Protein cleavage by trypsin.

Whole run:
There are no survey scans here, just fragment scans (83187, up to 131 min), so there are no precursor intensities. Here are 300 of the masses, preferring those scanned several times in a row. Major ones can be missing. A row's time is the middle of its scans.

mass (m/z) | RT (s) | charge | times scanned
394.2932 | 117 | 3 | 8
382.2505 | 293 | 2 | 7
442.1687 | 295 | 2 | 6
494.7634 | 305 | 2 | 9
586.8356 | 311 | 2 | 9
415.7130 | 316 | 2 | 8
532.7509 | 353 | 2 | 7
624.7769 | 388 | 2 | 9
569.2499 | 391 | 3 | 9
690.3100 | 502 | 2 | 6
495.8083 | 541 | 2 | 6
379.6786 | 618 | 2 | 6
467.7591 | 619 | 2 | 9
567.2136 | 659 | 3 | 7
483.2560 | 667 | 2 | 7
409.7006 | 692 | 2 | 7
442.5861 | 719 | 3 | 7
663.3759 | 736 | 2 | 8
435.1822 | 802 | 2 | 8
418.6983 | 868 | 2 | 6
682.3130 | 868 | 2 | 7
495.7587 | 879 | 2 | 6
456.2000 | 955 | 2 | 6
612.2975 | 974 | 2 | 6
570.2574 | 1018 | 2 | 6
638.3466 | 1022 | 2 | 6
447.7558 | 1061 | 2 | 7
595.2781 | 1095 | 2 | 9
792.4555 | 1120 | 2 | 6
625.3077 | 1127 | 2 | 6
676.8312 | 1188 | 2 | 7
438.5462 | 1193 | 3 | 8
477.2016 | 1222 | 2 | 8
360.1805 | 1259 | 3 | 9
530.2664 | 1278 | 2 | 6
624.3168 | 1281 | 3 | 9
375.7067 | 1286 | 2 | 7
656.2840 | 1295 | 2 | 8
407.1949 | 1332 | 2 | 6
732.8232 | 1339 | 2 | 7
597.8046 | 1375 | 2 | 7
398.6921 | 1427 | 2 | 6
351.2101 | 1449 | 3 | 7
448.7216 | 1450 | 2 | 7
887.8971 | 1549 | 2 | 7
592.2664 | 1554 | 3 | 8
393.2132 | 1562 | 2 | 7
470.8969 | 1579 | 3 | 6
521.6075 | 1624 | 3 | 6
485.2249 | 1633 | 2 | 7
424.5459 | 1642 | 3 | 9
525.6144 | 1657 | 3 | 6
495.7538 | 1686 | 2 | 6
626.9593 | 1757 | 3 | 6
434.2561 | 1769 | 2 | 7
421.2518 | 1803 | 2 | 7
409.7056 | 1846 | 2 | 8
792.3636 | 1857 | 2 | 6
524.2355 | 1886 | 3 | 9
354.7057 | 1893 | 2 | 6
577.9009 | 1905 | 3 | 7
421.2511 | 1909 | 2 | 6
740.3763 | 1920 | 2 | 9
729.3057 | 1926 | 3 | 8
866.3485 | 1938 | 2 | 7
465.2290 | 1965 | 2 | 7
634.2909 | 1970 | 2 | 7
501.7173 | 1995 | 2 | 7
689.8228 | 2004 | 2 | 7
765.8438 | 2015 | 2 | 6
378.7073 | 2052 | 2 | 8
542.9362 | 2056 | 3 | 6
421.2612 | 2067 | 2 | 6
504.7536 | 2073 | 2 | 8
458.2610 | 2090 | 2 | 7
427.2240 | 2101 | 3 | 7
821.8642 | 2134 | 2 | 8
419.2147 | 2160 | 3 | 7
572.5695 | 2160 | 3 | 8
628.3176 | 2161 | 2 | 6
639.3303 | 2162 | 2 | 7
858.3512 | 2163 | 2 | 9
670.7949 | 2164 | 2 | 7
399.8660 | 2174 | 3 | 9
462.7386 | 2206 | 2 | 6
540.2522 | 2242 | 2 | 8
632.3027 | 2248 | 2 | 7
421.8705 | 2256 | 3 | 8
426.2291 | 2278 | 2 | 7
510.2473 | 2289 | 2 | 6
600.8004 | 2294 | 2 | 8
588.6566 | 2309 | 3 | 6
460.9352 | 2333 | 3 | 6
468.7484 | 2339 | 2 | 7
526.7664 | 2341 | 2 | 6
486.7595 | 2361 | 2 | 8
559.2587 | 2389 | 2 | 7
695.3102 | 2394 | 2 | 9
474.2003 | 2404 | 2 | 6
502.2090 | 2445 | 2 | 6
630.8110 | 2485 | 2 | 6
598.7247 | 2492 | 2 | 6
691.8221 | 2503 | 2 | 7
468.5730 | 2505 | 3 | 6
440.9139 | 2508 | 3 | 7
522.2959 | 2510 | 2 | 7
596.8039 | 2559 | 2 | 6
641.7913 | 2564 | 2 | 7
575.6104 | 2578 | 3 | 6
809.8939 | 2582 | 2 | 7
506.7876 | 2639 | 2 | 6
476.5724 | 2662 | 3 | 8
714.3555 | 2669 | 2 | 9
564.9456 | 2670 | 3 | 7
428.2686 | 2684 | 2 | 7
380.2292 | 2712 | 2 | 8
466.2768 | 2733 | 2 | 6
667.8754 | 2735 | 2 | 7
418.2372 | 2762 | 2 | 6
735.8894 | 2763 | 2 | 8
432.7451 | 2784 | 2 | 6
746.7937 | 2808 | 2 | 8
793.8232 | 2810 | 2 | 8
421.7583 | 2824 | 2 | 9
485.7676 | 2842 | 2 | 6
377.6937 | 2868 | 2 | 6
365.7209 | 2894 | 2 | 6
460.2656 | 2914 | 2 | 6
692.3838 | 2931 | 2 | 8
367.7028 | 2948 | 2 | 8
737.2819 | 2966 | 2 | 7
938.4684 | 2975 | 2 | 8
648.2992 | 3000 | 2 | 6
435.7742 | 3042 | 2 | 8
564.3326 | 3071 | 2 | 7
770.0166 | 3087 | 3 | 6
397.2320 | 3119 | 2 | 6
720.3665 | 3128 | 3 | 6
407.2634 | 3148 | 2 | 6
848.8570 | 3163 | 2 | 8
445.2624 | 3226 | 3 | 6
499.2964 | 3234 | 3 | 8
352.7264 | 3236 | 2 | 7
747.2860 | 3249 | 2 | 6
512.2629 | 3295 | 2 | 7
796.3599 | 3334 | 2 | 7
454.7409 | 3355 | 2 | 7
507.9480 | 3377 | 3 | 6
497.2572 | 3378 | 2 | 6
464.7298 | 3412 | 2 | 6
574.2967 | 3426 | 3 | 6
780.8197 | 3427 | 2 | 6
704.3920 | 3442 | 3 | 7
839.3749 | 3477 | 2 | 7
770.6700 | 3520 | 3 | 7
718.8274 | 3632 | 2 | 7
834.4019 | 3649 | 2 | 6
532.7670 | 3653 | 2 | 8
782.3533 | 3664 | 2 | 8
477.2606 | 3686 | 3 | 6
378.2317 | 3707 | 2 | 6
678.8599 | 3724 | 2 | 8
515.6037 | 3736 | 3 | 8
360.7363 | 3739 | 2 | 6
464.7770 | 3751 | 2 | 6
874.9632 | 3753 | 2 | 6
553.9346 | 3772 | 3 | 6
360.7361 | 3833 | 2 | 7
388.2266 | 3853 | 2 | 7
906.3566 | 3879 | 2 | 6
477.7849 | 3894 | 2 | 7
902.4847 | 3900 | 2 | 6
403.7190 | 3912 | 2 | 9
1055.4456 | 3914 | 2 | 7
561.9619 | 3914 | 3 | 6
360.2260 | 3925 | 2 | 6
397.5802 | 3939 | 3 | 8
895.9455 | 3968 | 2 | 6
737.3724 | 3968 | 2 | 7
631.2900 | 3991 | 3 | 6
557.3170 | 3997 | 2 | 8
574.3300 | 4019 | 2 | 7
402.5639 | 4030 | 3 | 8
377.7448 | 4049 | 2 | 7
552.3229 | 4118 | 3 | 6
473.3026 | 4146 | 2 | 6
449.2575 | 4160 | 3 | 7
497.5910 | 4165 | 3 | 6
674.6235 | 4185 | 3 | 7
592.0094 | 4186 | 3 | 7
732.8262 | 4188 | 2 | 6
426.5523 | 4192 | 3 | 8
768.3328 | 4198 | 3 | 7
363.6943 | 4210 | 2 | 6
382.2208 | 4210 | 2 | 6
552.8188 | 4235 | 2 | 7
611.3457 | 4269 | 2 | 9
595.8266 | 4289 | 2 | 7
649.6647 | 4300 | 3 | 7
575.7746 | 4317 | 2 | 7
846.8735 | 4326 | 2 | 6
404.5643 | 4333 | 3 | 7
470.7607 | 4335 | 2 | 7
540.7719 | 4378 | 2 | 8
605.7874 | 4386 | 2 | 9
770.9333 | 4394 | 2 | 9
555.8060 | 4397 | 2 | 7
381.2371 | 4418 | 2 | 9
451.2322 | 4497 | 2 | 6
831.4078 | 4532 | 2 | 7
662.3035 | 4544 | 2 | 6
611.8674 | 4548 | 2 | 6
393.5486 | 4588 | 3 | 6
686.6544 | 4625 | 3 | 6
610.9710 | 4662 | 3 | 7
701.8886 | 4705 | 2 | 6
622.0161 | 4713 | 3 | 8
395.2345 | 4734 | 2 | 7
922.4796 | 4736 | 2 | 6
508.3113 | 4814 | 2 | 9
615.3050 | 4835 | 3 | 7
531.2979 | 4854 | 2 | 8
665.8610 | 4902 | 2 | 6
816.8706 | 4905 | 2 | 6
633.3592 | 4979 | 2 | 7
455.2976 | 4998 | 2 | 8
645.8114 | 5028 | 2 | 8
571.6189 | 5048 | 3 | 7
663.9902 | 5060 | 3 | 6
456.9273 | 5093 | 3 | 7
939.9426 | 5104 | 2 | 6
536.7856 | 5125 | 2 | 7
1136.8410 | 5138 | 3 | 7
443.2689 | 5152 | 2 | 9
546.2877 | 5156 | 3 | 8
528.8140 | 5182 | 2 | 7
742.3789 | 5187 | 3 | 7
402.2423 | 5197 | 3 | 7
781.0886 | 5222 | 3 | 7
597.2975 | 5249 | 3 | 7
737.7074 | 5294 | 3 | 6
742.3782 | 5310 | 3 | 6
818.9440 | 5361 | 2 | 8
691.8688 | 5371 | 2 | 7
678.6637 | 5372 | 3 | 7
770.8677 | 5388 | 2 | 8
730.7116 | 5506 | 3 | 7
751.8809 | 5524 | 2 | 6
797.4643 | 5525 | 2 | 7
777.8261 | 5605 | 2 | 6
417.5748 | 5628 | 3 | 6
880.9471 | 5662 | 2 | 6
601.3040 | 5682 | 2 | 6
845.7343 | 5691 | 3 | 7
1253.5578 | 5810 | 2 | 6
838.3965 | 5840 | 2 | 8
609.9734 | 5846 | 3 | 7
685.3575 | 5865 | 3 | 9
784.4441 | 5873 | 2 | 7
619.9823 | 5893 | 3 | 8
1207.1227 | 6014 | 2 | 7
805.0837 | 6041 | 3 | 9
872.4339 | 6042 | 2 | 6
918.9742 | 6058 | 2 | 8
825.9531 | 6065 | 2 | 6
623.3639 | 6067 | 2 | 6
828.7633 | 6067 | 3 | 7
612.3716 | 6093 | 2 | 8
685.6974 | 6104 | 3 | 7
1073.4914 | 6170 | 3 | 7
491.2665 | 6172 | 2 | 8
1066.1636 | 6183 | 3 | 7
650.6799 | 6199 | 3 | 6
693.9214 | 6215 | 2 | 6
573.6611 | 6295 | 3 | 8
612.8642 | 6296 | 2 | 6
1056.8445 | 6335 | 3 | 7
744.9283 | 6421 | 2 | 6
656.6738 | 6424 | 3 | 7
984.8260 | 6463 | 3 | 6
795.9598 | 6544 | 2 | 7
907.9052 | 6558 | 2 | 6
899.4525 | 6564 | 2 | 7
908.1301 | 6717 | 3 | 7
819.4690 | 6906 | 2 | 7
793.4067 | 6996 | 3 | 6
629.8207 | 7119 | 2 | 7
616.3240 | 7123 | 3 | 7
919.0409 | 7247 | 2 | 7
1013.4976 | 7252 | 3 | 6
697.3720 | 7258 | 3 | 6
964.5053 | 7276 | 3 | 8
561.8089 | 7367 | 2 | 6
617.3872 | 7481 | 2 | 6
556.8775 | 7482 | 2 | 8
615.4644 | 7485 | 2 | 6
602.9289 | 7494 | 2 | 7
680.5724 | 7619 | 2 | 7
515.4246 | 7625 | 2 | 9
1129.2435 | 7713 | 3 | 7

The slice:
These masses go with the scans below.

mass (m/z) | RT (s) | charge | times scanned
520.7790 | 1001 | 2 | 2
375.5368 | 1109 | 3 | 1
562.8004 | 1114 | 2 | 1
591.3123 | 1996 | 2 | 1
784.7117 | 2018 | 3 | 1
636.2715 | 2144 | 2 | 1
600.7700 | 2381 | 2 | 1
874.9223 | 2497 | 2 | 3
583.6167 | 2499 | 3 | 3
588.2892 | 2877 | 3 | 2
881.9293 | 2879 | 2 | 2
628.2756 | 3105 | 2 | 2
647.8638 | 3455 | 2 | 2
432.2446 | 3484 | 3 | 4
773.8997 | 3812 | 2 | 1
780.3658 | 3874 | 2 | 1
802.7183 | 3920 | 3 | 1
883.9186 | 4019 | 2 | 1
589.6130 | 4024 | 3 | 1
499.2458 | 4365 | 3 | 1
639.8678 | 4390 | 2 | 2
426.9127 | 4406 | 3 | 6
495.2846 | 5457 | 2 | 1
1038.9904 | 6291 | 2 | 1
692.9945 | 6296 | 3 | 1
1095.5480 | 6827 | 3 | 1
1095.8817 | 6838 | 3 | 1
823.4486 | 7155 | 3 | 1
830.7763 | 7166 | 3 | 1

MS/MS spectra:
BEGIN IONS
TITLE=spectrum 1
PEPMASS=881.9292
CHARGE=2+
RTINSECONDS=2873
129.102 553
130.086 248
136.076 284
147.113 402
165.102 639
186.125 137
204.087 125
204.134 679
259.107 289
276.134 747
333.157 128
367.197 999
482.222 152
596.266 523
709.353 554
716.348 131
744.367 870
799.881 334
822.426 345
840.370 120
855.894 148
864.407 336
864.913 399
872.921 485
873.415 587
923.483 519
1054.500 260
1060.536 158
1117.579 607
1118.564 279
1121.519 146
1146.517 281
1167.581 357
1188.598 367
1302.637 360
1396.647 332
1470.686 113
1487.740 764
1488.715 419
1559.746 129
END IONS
Peak annotations: no ion series assigned
Suggested sequence: no peptide assigned

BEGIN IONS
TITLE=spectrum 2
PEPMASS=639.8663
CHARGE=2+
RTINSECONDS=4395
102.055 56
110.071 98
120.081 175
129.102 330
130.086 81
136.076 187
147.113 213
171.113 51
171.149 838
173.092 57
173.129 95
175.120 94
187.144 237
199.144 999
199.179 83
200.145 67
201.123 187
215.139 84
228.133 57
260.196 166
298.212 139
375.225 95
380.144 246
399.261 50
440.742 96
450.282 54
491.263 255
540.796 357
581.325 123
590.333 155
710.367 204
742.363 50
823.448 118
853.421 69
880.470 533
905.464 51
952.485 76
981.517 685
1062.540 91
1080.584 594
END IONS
Peak annotations: 199.144 = b2, 171.149 = a2, 981.517 = y8, 1080.584 = y9, 880.470 = y7, 540.796 = y9++, 129.102 = y1-H2O, 491.263 = y8++, 147.113 = y1, 710.367 = y5, 201.123 = internal VT, 120.081 = imm(F), 590.333 = y10++, 298.212 = b3, 581.325 = y4, 823.448 = y6, 440.742 = y7++, 173.129 = internal VT-CO, 130.086 = y1-NH3, 102.055 = imm(E), 450.282 = y3, 171.113 = internal GI, 399.261 = b4
Suggested sequence: VVVTGIEMFRK 0.99

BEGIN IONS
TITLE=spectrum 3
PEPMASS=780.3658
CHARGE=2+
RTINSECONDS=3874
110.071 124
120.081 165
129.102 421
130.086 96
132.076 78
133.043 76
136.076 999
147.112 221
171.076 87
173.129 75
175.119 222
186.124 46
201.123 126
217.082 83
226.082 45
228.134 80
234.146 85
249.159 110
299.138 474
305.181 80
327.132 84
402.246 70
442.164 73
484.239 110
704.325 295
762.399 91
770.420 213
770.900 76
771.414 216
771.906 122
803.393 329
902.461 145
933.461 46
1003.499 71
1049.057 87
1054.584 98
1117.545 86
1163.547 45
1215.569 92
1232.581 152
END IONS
Peak annotations: 136.076 = imm(Y), 299.138 = a2, 129.102 = y1-H2O, 803.393 = y7, 704.325 = y6, 147.112 = y1, 1232.581 = y11, 902.461 = y8, 201.123 = internal TV, 484.239 = y4, 130.086 = y1-NH3, 1215.569 = y11-NH3, 1117.545 = y10, 234.146 = y2, 327.132 = b2, 173.129 = internal TV-CO, 442.164 = b3, 1003.499 = y9
Suggested sequence: YYN[+0.9840]NTVVGYSYSK isolated at M+1 0.85

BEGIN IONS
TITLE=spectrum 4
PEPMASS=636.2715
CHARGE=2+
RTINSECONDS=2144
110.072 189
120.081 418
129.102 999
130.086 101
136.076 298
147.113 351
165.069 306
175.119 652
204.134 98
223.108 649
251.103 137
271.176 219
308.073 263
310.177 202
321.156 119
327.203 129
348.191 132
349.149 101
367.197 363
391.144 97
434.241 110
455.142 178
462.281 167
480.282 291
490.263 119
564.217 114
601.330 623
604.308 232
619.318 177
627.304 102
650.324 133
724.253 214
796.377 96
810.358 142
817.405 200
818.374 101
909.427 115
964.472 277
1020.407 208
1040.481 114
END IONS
Peak annotations: 129.102 = y1-H2O, 601.330 = y6, 120.081 = imm(F), 147.113 = y1, 964.472 = y9, 308.073 = b2, 817.405 = y8, 455.142 = b3, 130.086 = y1-NH3, 391.144 = b3-CH4SO
Suggested sequence: M[+15.9949]C[+57.0215]FTDPAQGTK 0.90

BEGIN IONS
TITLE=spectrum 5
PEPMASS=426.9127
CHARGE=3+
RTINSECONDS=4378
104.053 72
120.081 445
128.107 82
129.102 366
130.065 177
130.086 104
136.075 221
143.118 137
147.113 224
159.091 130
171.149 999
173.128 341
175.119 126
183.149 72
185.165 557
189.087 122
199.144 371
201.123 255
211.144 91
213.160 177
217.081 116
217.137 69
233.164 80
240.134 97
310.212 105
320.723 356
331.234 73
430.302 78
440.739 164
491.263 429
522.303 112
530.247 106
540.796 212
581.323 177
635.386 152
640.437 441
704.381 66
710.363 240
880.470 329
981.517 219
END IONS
Same neutral mass as scan 2, in a different charge state and at about the same time. Shared peaks include that scan's y1, y4, y5, y7, y7++, y8, y8++ and y9++.
Peak annotations: 171.149 = a2, 120.081 = imm(F), 491.263 = y8++, 199.144 = b2, 129.102 = y1-H2O, 173.128 = internal VT-CO, 880.470 = y7, 201.123 = internal VT, 710.363 = y5, 147.113 = y1, 981.517 = y8, 540.796 = y9++, 581.323 = y4, 440.739 = y7++, 130.086 = y1-NH3, 104.053 = imm(M)
Suggested sequence: VVVTGIEMFRK 0.99

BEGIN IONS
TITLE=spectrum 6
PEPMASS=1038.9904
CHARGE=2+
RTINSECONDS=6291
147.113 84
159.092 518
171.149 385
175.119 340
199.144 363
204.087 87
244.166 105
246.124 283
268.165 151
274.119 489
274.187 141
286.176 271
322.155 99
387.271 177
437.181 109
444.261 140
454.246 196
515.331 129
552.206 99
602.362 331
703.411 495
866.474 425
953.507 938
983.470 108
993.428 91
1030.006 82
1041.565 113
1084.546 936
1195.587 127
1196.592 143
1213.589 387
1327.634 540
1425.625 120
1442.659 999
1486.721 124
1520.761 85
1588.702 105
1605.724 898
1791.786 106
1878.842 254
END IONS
Peak annotations: 1442.659 = y12, 953.507 = y8, 1084.546 = y9, 1605.724 = y13, 1327.634 = y11, 159.092 = imm(W), 703.411 = y6, 274.119 = internal SW, 866.474 = y7, 1213.589 = y10, 171.149 = a2, 199.144 = b2, 175.119 = y1, 602.362 = y5, 246.124 = internal SW-CO, 286.176 = b3, 1878.842 = y15, 454.246 = b4-H2O, 387.271 = y3, 268.165 = b3-H2O, 1196.592 = y10-H2O 13C, 274.187 = y2, 515.331 = y4, 1195.587 = y10-H2O, 1425.625 = y12-NH3, 437.181 = internal SWY, 1791.786 = y14, 1588.702 = y13-NH3, 552.206 = internal SWYD, 993.428 = b8
Suggested sequence: VVSWYDNEMSYTSQLVR 0.99

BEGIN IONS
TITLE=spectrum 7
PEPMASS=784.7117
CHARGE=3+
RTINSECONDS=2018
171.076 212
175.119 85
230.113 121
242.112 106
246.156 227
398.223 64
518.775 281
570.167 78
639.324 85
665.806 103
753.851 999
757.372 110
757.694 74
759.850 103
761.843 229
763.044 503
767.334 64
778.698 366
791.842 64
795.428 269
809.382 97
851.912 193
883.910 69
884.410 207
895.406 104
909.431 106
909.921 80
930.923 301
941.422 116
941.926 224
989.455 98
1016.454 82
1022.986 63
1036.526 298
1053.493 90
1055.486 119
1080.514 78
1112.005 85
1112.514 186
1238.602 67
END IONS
Peak annotations: 763.044 = parent-CH4SO+++, 778.698 = parent-NH3+++, 246.156 = y2, 941.926 = y16++ 13C, 884.410 = y15++ 13C, 851.912 = y15-CH4SO++, 1112.514 = y19++ 13C, 941.422 = y16++, 665.806 = y11++, 759.850 = y13-CH4SO++, 989.455 = y17-NH3++, 1053.493 = b18++, 175.119 = y1, 1112.005 = y19++, 883.910 = y15++, 791.842 = y13++
Suggested sequence: KNNLDAIHDTVHEM[+15.9949]ARDEAR isolated at M+1 0.80

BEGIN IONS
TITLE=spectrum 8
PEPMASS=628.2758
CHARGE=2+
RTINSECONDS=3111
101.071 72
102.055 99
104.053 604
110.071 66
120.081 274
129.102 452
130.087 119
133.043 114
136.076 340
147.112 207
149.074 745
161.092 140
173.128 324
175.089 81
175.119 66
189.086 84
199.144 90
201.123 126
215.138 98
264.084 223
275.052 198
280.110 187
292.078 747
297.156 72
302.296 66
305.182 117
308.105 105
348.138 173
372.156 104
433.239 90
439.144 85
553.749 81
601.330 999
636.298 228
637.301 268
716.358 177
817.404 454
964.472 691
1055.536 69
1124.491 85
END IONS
Against scan 4, the neutral mass is about 15.99 Da lighter. The peaks in common include that scan's y1, y6, y8 and y9. Moved by the same mass: scan 4's b2 to 292.078, b3 to 439.144.
Peak annotations: 601.330 = y6, 292.078 = b2, 964.472 = y9, 104.053 = imm(M), 817.404 = y8, 129.102 = y1-H2O, 120.081 = imm(F), 264.084 = a2, 147.112 = y1, 280.110 = internal C[+57.0215]F-CO, 716.358 = y7, 130.087 = y1-NH3, 305.182 = y3, 133.043 = imm(C(cam)), 308.105 = internal C[+57.0215]F, 433.239 = y4, 439.144 = b3, 1124.491 = y10, 553.749 = y10-H2O++, 297.156 = internal PAQ, 101.071 = imm(Q)
Suggested sequence: MC[+57.0215]FTDPAQGTK 0.99

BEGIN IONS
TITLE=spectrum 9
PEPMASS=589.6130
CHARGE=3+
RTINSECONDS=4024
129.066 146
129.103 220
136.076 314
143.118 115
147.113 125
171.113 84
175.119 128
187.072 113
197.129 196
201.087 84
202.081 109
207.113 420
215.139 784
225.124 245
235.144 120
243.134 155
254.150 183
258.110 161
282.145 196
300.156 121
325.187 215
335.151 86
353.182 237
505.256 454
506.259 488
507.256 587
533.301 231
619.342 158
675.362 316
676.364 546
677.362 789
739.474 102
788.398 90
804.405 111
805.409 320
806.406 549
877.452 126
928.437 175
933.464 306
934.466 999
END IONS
Peak annotations: 505.256 = y9-H2O++, 207.113 = a2, 136.076 = imm(Y), 129.103 = y1-H2O, 928.437 = y8, 147.113 = y1
Suggested sequence: SFYVGDAVSEEDIHAK 0.60

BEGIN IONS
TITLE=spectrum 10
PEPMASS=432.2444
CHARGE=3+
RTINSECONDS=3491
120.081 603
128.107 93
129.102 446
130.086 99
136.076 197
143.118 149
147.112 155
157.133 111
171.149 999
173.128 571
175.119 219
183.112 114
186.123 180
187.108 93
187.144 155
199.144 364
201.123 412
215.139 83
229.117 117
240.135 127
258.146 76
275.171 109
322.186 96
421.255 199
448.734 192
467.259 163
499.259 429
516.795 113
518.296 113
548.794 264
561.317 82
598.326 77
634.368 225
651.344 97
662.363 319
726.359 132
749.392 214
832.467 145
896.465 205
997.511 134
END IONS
Against scan 2, the neutral mass is about 15.99 Da heavier. Shared peaks include scan 2's b2 and y1. Shifted by that mass, divided by the ion's charge: that scan's y5 to 726.359, y7 to 896.465, y7++ to 448.734, y8 to 997.511, y8++ to 499.259.
Peak annotations: 171.149 = a2, 120.081 = imm(F), 173.128 = internal VT-CO, 129.102 = y1-H2O, 499.259 = y8++, 201.123 = internal VT, 199.144 = b2, 662.363 = y5-CH4SO, 548.794 = y9++, 896.465 = y7, 448.734 = y7++, 467.259 = y8-CH4SO++, 147.112 = y1, 832.467 = y7-CH4SO, 997.511 = y8, 726.359 = y5, 240.135 = internal VTG-H2O, 183.112 = internal VT-H2O, 516.795 = y9-CH4SO++, 130.086 = y1-NH3, 598.326 = y10++, 258.146 = internal VTG
Suggested sequence: VVVTGIEM[+15.9949]FRK 0.99

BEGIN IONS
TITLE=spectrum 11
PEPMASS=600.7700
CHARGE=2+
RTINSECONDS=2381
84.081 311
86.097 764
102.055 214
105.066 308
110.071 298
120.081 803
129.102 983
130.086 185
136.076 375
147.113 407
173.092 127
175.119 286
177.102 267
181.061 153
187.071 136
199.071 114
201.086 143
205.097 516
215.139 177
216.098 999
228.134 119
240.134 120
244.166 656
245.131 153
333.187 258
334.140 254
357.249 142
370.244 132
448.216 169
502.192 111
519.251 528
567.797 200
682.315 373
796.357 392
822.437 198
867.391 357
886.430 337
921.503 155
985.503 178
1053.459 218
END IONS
Peak annotations: 120.081 = imm(F), 519.251 = y5, 205.097 = b2, 796.357 = y7, 136.076 = imm(Y), 682.315 = y6, 175.119 = y1, 177.102 = a2, 333.187 = y3, 1053.459 = y10, 102.055 = imm(E), 448.216 = y4, 502.192 = b5-NH3
Suggested sequence: FGAENYADASR 0.75 or FGEANYADASR 0.20
These differ by one swap of neighbours.

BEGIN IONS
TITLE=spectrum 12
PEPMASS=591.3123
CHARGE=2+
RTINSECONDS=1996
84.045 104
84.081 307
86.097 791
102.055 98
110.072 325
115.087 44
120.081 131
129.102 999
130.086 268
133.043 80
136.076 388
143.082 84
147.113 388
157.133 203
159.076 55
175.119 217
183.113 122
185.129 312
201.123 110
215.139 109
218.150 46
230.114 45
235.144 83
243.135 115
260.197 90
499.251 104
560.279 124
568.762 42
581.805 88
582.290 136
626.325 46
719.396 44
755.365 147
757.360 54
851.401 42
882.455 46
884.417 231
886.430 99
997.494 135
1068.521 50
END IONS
Peak annotations: 129.102 = y1-H2O, 86.097 = imm(L/I), 147.113 = y1, 110.072 = imm(H), 185.129 = b2, 84.081 = imm(K-NH3), 130.086 = y1-NH3, 884.417 = y8, 157.133 = a2, 755.365 = y7, 997.494 = y9, 243.135 = internal LE, 201.123 = y2-NH3, 215.139 = internal LE-CO, 84.045 = imm(E-H2O), 499.251 = y9++, 102.055 = imm(E), 143.082 = internal AA, 1068.521 = y10, 218.150 = y2, 626.325 = y6, 115.087 = internal AA-CO
Suggested sequence: IALEEAEHAAK 0.99

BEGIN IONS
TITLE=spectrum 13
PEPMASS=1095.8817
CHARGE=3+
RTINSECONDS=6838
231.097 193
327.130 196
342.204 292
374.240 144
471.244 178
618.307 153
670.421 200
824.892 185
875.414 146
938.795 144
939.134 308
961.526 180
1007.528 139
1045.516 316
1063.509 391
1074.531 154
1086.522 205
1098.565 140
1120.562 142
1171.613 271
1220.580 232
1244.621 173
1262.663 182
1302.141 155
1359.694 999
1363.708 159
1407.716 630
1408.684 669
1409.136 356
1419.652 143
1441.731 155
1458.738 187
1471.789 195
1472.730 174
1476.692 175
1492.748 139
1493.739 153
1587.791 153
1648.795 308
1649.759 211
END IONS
Peak annotations: 1407.716 = y24++, 342.204 = b3, 1471.789 = y13, 471.244 = b4, 1244.621 = y21++, 1302.141 = y22++, 374.240 = y3, 1120.562 = y19++
Suggested sequence: LVEEPNDFTYAYELEGSIEDKLNQIVQK isolated at M+1 0.85

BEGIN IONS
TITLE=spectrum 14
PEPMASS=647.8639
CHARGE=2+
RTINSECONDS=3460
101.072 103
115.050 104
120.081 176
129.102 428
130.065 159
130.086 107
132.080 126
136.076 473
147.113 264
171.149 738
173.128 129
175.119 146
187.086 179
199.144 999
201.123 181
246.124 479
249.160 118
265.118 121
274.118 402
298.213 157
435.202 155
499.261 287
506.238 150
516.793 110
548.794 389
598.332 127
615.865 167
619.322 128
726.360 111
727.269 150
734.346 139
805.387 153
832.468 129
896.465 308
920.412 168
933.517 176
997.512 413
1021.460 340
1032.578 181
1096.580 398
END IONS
The same neutral mass as scan 10, at another charge. The peaks in common include that scan's b2, y1, y5, y7, y8, y8++, y9++ and y10++.
Peak annotations: 199.144 = b2, 171.149 = a2, 129.102 = y1-H2O, 997.512 = y8, 1096.580 = y9, 548.794 = y9++, 896.465 = y7, 499.261 = y8++, 147.113 = y1, 1032.578 = y9-CH4SO, 201.123 = internal VT, 120.081 = imm(F), 933.517 = y8-CH4SO, 615.865 = parent-CH4SO++, 298.213 = b3, 832.468 = y7-CH4SO, 173.128 = internal VT-CO, 598.332 = y10++, 726.360 = y5, 516.793 = y9-CH4SO++, 130.086 = y1-NH3
Suggested sequence: VVVTGIEM[+15.9949]FRK 0.99
Probable co-eluting peptide: SWTDADLAC[+57.0215]QK (2+, m/z 647.79): 274.118 = b2, 435.202 = y3, 506.238 = y4, 619.322 = y5, 734.346 = y6, 805.387 = y7, 920.412 = y8, 1021.460 = y9

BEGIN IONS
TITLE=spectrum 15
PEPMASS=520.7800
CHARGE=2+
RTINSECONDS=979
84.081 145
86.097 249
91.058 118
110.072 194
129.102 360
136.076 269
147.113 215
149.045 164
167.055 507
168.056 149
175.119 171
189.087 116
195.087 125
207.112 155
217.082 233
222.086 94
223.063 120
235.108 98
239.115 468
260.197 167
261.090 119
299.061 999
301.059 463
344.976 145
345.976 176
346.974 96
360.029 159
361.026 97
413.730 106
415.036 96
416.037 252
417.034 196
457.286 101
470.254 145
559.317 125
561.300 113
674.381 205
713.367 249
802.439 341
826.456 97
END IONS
Peak annotations: 239.115 = b2, 802.439 = y7, 86.097 = imm(L/I), 674.381 = y6, 110.072 = imm(H), 175.119 = y1, 470.254 = y8++, 561.300 = y5
Suggested sequence: THQLIESGR 0.99

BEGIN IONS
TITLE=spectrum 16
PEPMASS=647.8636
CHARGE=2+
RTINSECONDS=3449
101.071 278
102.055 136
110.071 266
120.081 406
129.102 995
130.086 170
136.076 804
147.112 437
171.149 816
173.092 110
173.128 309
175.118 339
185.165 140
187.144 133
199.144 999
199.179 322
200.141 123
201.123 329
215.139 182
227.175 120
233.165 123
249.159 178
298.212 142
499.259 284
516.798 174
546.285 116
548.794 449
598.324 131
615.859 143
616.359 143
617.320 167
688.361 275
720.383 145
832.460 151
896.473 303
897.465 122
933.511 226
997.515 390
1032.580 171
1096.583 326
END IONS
Same precursor as scan 14 and at about the same time. Recurring here: that scan's b3, y1, y7, y8, y8++, y9, y9++ and y10++.
Peak annotations: 199.144 = b2, 129.102 = y1-H2O, 171.149 = a2, 548.794 = y9++, 147.112 = y1, 120.081 = imm(F), 997.515 = y8, 201.123 = internal VT, 1096.583 = y9, 173.128 = internal VT-CO, 896.473 = y7, 499.259 = y8++, 933.511 = y8-CH4SO, 516.798 = y9-CH4SO++, 1032.580 = y9-CH4SO, 130.086 = y1-NH3, 615.859 = parent-CH4SO++, 616.359 = parent-CH4SO++ 13C, 298.212 = b3, 102.055 = imm(E), 598.324 = y10++
Suggested sequence: VVVTGIEM[+15.9949]FRK 0.99

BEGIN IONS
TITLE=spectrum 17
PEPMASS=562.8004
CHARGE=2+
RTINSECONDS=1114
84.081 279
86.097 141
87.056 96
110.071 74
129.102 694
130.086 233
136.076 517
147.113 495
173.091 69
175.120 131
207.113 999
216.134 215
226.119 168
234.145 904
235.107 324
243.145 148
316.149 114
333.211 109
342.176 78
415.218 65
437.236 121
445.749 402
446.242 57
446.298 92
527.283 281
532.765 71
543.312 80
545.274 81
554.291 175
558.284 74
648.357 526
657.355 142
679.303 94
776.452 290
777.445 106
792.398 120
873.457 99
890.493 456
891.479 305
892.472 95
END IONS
Peak annotations: 207.113 = a2, 234.145 = y2, 129.102 = y1-H2O, 648.357 = y6, 136.076 = imm(Y), 147.113 = y1, 890.493 = y8, 445.749 = y8++, 235.107 = b2, 776.452 = y7, 527.283 = y9++, 84.081 = imm(K-NH3), 130.086 = y1-NH3, 216.134 = y2-H2O, 554.291 = parent-NH3++, 243.145 = internal NK, 86.097 = imm(L/I), 437.236 = y8-NH3++, 792.398 = b7, 316.149 = internal SDL, 333.211 = y3, 87.056 = imm(N), 679.303 = b6, 446.298 = y4, 543.312 = y5-H2O, 415.218 = internal SDLV
Suggested sequence: AYNKSDLVSK 0.99

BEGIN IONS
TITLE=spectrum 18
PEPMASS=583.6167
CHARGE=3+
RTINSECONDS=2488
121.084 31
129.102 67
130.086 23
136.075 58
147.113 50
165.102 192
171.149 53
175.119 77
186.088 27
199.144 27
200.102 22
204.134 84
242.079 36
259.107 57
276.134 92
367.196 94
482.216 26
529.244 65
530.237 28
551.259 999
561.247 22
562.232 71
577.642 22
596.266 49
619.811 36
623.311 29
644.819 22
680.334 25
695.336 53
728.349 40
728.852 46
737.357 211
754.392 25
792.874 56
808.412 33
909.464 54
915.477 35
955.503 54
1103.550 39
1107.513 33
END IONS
Peak annotations: 737.357 = y15++, 367.196 = y3, 276.134 = b2, 204.134 = y2, 129.102 = y1-H2O, 136.075 = imm(Y), 259.107 = b2-NH3, 792.874 = b16-H2O++, 909.464 = y8, 695.336 = y6, 147.113 = y1, 596.266 = y5, 728.852 = y15-NH3++, 728.349 = y15-H2O++, 1103.550 = y10, 808.412 = y7, 186.088 = internal GGA, 482.216 = y4, 680.334 = y13++, 130.086 = y1-NH3, 644.819 = y12++
Suggested sequence: FQGGANAGHTIVNDYGK 0.99

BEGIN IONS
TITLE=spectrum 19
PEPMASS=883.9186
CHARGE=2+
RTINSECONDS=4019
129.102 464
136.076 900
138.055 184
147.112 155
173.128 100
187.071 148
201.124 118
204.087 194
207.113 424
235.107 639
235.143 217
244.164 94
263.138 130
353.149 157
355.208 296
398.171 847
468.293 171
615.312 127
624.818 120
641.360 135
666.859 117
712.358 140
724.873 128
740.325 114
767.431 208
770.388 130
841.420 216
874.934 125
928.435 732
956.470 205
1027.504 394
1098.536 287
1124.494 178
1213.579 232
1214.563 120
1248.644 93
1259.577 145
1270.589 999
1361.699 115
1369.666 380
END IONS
Peak annotations: 1270.589 = y12, 136.076 = imm(Y), 398.171 = b3, 928.435 = y8, 235.107 = b2, 129.102 = y1-H2O, 207.113 = a2, 1027.504 = y9, 1369.666 = y13, 355.208 = y3, 1098.536 = y10, 235.143 = internal YV-CO, 468.293 = y4, 147.112 = y1, 187.071 = internal DA, 712.358 = y6, 263.138 = internal YV, 201.124 = y2-NH3, 740.325 = b7
Suggested sequence: SFYVGDAVSEEDIHAK 0.99

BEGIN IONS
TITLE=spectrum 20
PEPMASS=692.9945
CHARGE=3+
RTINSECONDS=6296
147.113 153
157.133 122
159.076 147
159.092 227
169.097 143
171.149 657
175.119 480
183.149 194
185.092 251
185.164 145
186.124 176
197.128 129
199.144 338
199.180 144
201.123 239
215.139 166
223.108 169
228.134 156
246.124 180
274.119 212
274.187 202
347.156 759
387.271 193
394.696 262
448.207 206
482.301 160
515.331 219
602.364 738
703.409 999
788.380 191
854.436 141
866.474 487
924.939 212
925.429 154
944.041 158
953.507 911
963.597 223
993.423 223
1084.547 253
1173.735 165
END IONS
Same neutral mass as scan 6, at another charge and at about the same time. Shared peaks include that scan's y2, y3, y4, y5, y6, y7, y8 and y9.
Peak annotations: 703.409 = y6, 953.507 = y8, 602.364 = y5, 171.149 = a2, 866.474 = y7, 175.119 = y1, 199.144 = b2, 1084.547 = y9, 159.092 = imm(W), 993.423 = b8, 515.331 = y4, 274.119 = internal SW, 274.187 = y2, 387.271 = y3, 246.124 = internal SW-CO
Suggested sequence: VVSWYDNEMSYTSQLVR 0.99

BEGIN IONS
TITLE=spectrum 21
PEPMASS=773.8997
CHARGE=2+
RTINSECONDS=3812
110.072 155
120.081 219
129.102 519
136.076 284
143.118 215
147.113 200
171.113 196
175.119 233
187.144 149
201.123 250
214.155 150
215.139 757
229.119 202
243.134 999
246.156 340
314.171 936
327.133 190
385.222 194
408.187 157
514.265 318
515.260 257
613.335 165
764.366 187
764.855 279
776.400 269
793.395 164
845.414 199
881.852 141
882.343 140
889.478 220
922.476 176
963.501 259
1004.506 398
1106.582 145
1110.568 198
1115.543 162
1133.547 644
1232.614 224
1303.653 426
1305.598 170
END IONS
Peak annotations: no ion series assigned
Suggested sequence: unknown

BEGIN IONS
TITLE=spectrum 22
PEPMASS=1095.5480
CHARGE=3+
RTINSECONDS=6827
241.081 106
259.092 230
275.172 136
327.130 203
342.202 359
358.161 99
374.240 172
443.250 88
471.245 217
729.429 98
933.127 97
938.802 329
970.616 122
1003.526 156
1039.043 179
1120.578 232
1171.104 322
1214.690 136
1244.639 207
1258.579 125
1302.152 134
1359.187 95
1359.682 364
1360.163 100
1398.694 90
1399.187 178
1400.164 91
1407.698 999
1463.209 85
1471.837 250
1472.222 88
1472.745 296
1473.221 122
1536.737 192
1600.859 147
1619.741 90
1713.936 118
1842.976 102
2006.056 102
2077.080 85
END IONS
Peak annotations: 1407.698 = y24++, 342.202 = b3, 1171.104 = y20++, 1471.837 = y13, 1120.578 = y19++, 259.092 = internal EE, 471.245 = b4, 1244.639 = y21++, 327.130 = internal PND, 1536.737 = y26++, 1039.043 = y18++, 1399.187 = y24-NH3++, 374.240 = y3, 1003.526 = y17++, 1600.859 = y14, 275.172 = y2, 1214.690 = y10, 1302.152 = y22++, 970.616 = y8, 1713.936 = y15, 241.081 = internal EE-H2O, 2006.056 = y17, 1842.976 = y16, 358.161 = internal VEE, 729.429 = y6, 1359.187 = y23++, 1398.694 = y24-H2O++, 1472.222 = y25++, 443.250 = a4, 1463.209 = y25-H2O++, 2077.080 = y18
Suggested sequence: LVEEPNDFTYAYELEGSIEDKLNQIVQK 0.99

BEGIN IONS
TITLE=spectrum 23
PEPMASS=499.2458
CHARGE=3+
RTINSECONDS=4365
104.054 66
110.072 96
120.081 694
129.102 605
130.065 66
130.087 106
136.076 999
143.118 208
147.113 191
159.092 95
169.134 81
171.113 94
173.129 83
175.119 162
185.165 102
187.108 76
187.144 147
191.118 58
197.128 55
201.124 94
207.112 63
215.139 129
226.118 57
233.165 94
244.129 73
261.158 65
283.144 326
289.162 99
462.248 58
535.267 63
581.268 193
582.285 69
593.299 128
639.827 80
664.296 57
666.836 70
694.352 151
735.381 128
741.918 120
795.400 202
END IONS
Peak annotations: 136.076 = imm(Y), 120.081 = imm(F), 283.144 = a2, 795.400 = y6, 581.268 = y4, 175.119 = y1, 694.352 = y5, 187.144 = internal TI-CO, 215.139 = internal TI, 593.299 = y9++, 289.162 = y2, 244.129 = internal DK, 666.836 = y10++, 462.248 = y7++, 197.128 = internal TI-H2O
Suggested sequence: YFFDKTIYENR 0.99

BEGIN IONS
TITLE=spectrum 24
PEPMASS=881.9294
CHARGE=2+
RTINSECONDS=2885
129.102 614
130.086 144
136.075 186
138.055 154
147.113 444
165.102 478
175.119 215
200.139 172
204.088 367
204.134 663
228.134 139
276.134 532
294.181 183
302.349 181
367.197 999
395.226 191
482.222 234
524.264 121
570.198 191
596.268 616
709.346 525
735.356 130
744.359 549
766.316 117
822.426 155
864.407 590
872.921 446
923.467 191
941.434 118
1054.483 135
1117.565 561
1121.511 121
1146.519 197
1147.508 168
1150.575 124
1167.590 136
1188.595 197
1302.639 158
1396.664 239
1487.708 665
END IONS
Peak annotations: no ion series assigned
Suggested sequence: no peptide assigned

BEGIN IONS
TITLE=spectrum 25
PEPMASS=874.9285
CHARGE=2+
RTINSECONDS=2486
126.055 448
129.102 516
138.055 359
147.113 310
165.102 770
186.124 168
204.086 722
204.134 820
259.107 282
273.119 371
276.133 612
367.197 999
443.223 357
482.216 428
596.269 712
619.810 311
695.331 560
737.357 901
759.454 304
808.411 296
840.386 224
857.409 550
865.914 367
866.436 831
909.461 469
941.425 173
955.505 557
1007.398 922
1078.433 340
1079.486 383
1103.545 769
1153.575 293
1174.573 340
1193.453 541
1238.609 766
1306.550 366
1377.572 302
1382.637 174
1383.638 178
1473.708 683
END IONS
Same neutral mass as scan 18, at another charge and at about the same time. Recurring here: that scan's y3, y4, y5, y6, y7, y8, y10 and y15++.
Peak annotations: 367.197 = y3, 737.357 = y15++, 204.134 = y2, 1103.545 = y10, 596.269 = y5, 1473.708 = y15, 276.133 = b2, 695.331 = y6, 129.102 = y1-H2O, 909.461 = y8, 482.216 = y4, 865.914 = parent-H2O++, 1174.573 = y11, 147.113 = y1, 808.411 = y7, 1153.575 = b12, 259.107 = b2-NH3, 840.386 = b9, 1383.638 = b14 13C, 1382.637 = b14, 941.425 = b10, 186.124 = y2-H2O
Suggested sequence: FQGGANAGHTIVNDYGK 0.90

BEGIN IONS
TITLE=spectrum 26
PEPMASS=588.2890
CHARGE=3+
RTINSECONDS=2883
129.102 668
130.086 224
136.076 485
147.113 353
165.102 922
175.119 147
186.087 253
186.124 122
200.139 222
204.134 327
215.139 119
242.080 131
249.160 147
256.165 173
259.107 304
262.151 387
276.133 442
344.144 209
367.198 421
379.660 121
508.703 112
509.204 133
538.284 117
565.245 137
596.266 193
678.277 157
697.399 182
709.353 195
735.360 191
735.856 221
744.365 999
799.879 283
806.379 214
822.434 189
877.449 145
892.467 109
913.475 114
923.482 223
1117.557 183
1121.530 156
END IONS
Peak annotations: no ion series assigned
Suggested sequence: no reliable match

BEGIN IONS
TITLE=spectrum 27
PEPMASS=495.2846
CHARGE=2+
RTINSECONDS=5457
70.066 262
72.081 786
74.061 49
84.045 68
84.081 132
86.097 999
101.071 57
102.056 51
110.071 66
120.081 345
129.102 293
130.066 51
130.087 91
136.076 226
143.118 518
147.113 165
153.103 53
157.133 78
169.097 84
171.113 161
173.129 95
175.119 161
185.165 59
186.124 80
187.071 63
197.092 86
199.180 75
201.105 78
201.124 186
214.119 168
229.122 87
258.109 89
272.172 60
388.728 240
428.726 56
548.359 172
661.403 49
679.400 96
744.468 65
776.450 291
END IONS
Peak annotations: 86.097 = imm(L/I), 72.081 = imm(V), 120.081 = imm(F), 776.450 = y6, 70.066 = imm(P), 388.728 = y6++, 548.359 = y4, 214.119 = b2, 175.119 = y1, 679.400 = y5, 197.092 = b2-NH3, 186.124 = a2
Suggested sequence: VNPMFILR 0.99

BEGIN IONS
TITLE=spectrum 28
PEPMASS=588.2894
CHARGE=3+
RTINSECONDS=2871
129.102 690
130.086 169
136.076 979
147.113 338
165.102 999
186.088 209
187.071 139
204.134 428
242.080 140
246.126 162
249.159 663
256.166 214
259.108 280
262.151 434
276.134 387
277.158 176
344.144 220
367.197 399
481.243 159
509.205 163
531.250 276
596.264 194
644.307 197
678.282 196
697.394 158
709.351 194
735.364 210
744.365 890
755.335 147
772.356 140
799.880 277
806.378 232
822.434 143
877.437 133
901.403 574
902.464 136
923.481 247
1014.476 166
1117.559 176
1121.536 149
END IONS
Peak annotations: no ion series assigned
Suggested sequence: no reliable match

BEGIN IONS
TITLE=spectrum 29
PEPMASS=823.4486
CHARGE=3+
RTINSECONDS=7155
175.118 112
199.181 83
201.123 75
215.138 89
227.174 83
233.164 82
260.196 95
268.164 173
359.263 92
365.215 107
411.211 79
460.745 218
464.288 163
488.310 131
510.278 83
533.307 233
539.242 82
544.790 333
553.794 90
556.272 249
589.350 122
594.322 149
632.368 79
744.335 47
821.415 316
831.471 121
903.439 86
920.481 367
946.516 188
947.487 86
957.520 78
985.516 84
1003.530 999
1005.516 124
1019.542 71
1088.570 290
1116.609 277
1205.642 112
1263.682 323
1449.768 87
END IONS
Peak annotations: 1003.530 = y9, 920.481 = b10, 1263.682 = y11, 821.415 = b9, 1088.570 = b12-H2O, 1116.609 = y10, 556.272 = b6, 946.516 = y8, 268.164 = internal PAV, 464.288 = internal PPAVV, 488.310 = y4, 589.350 = y5, 831.471 = y7, 1205.642 = b13, 365.215 = internal PPAV, 260.196 = y2, 359.263 = y3, 215.138 = internal LT, 1449.768 = y13, 903.439 = b10-NH3, 985.516 = y9-H2O, 539.242 = b6-NH3, 1019.542 = b11
Suggested sequence: LGANEAPPAVVSVFLGDELTEVLK 0.99

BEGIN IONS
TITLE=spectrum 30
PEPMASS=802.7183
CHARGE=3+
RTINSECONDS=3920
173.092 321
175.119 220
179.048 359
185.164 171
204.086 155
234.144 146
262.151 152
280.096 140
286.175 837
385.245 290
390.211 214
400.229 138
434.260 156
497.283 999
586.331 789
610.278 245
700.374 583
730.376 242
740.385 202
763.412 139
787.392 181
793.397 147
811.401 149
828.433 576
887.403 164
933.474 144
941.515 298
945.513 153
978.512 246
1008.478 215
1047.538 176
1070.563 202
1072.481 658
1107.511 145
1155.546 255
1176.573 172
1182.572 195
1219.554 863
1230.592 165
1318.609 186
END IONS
Peak annotations: 586.331 = y6, 700.374 = y7, 828.433 = y8, 941.515 = y9, 730.376 = b7, 175.119 = y1, 390.211 = y4, 1070.563 = y10, 787.392 = b8, 1230.592 = y11, 262.151 = y2, 811.401 = y8-NH3, 1107.511 = b21-H2O++
Suggested sequence: SATKNDIGPYEC[+57.0215]EIQNPVGASR 0.99

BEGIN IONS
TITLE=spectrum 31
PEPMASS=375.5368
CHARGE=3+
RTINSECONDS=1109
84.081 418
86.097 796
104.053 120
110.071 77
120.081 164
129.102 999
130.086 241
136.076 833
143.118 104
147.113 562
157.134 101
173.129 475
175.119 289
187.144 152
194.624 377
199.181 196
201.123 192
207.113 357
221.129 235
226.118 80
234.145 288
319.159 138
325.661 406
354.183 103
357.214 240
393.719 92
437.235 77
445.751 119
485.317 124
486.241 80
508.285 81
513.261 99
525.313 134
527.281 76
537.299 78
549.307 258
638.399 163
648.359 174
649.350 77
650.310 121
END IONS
Same neutral mass as scan 17, in a different charge state and at about the same time. The peaks in common include that scan's y1, y2, y6, y8++ and y9++.
Peak annotations: 129.102 = y1-H2O, 136.076 = imm(Y), 86.097 = imm(L/I), 147.113 = y1, 84.081 = imm(K-NH3), 207.113 = a2, 234.145 = y2, 130.086 = y1-NH3, 648.359 = y6, 445.751 = y8++, 527.281 = y9++
Suggested sequence: AYNKSDLVSK 0.99

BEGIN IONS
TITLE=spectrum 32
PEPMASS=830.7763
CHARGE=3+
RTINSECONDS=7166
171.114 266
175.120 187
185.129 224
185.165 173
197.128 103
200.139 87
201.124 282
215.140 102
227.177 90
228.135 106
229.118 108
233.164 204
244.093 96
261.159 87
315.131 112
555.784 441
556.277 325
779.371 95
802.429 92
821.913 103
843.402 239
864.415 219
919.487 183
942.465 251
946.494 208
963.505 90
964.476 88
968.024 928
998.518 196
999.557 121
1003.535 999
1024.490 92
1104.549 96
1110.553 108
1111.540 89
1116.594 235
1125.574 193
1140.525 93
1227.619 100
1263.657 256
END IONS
Peak annotations: no ion series assigned
Suggested sequence: none found

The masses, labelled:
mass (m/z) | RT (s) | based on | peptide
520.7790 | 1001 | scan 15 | THQLIESGR
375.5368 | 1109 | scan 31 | AYNKSDLVSK
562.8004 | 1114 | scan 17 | AYNKSDLVSK
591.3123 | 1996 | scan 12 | IALEEAEHAAK
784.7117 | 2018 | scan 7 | KNNLDAIHDTVHEM[+15.9949]ARDEAR isolated at M+1 (uncertain)
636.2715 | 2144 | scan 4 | M[+15.9949]C[+57.0215]FTDPAQGTK
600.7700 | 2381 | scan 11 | FGAENYADASR (uncertain)
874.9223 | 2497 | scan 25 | FQGGANAGHTIVNDYGK
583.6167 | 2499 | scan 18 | FQGGANAGHTIVNDYGK
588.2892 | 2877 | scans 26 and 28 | unknown
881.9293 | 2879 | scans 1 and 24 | unknown
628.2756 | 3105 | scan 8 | MC[+57.0215]FTDPAQGTK
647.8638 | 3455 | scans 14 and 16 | VVVTGIEM[+15.9949]FRK
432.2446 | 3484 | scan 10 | VVVTGIEM[+15.9949]FRK
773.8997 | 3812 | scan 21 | unknown
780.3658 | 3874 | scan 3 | YYN[+0.9840]NTVVGYSYSK isolated at M+1
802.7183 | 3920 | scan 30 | SATKNDIGPYEC[+57.0215]EIQNPVGASR
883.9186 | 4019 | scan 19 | SFYVGDAVSEEDIHAK
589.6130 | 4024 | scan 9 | SFYVGDAVSEEDIHAK (uncertain)
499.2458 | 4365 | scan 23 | YFFDKTIYENR
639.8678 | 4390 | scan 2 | VVVTGIEMFRK
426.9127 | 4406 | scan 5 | VVVTGIEMFRK
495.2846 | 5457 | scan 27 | VNPMFILR
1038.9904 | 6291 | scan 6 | VVSWYDNEMSYTSQLVR
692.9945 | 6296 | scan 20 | VVSWYDNEMSYTSQLVR
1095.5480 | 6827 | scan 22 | LVEEPNDFTYAYELEGSIEDKLNQIVQK
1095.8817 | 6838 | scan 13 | LVEEPNDFTYAYELEGSIEDKLNQIVQK isolated at M+1
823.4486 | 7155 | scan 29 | LGANEAPPAVVSVFLGDELTEVLK
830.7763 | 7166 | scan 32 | unknown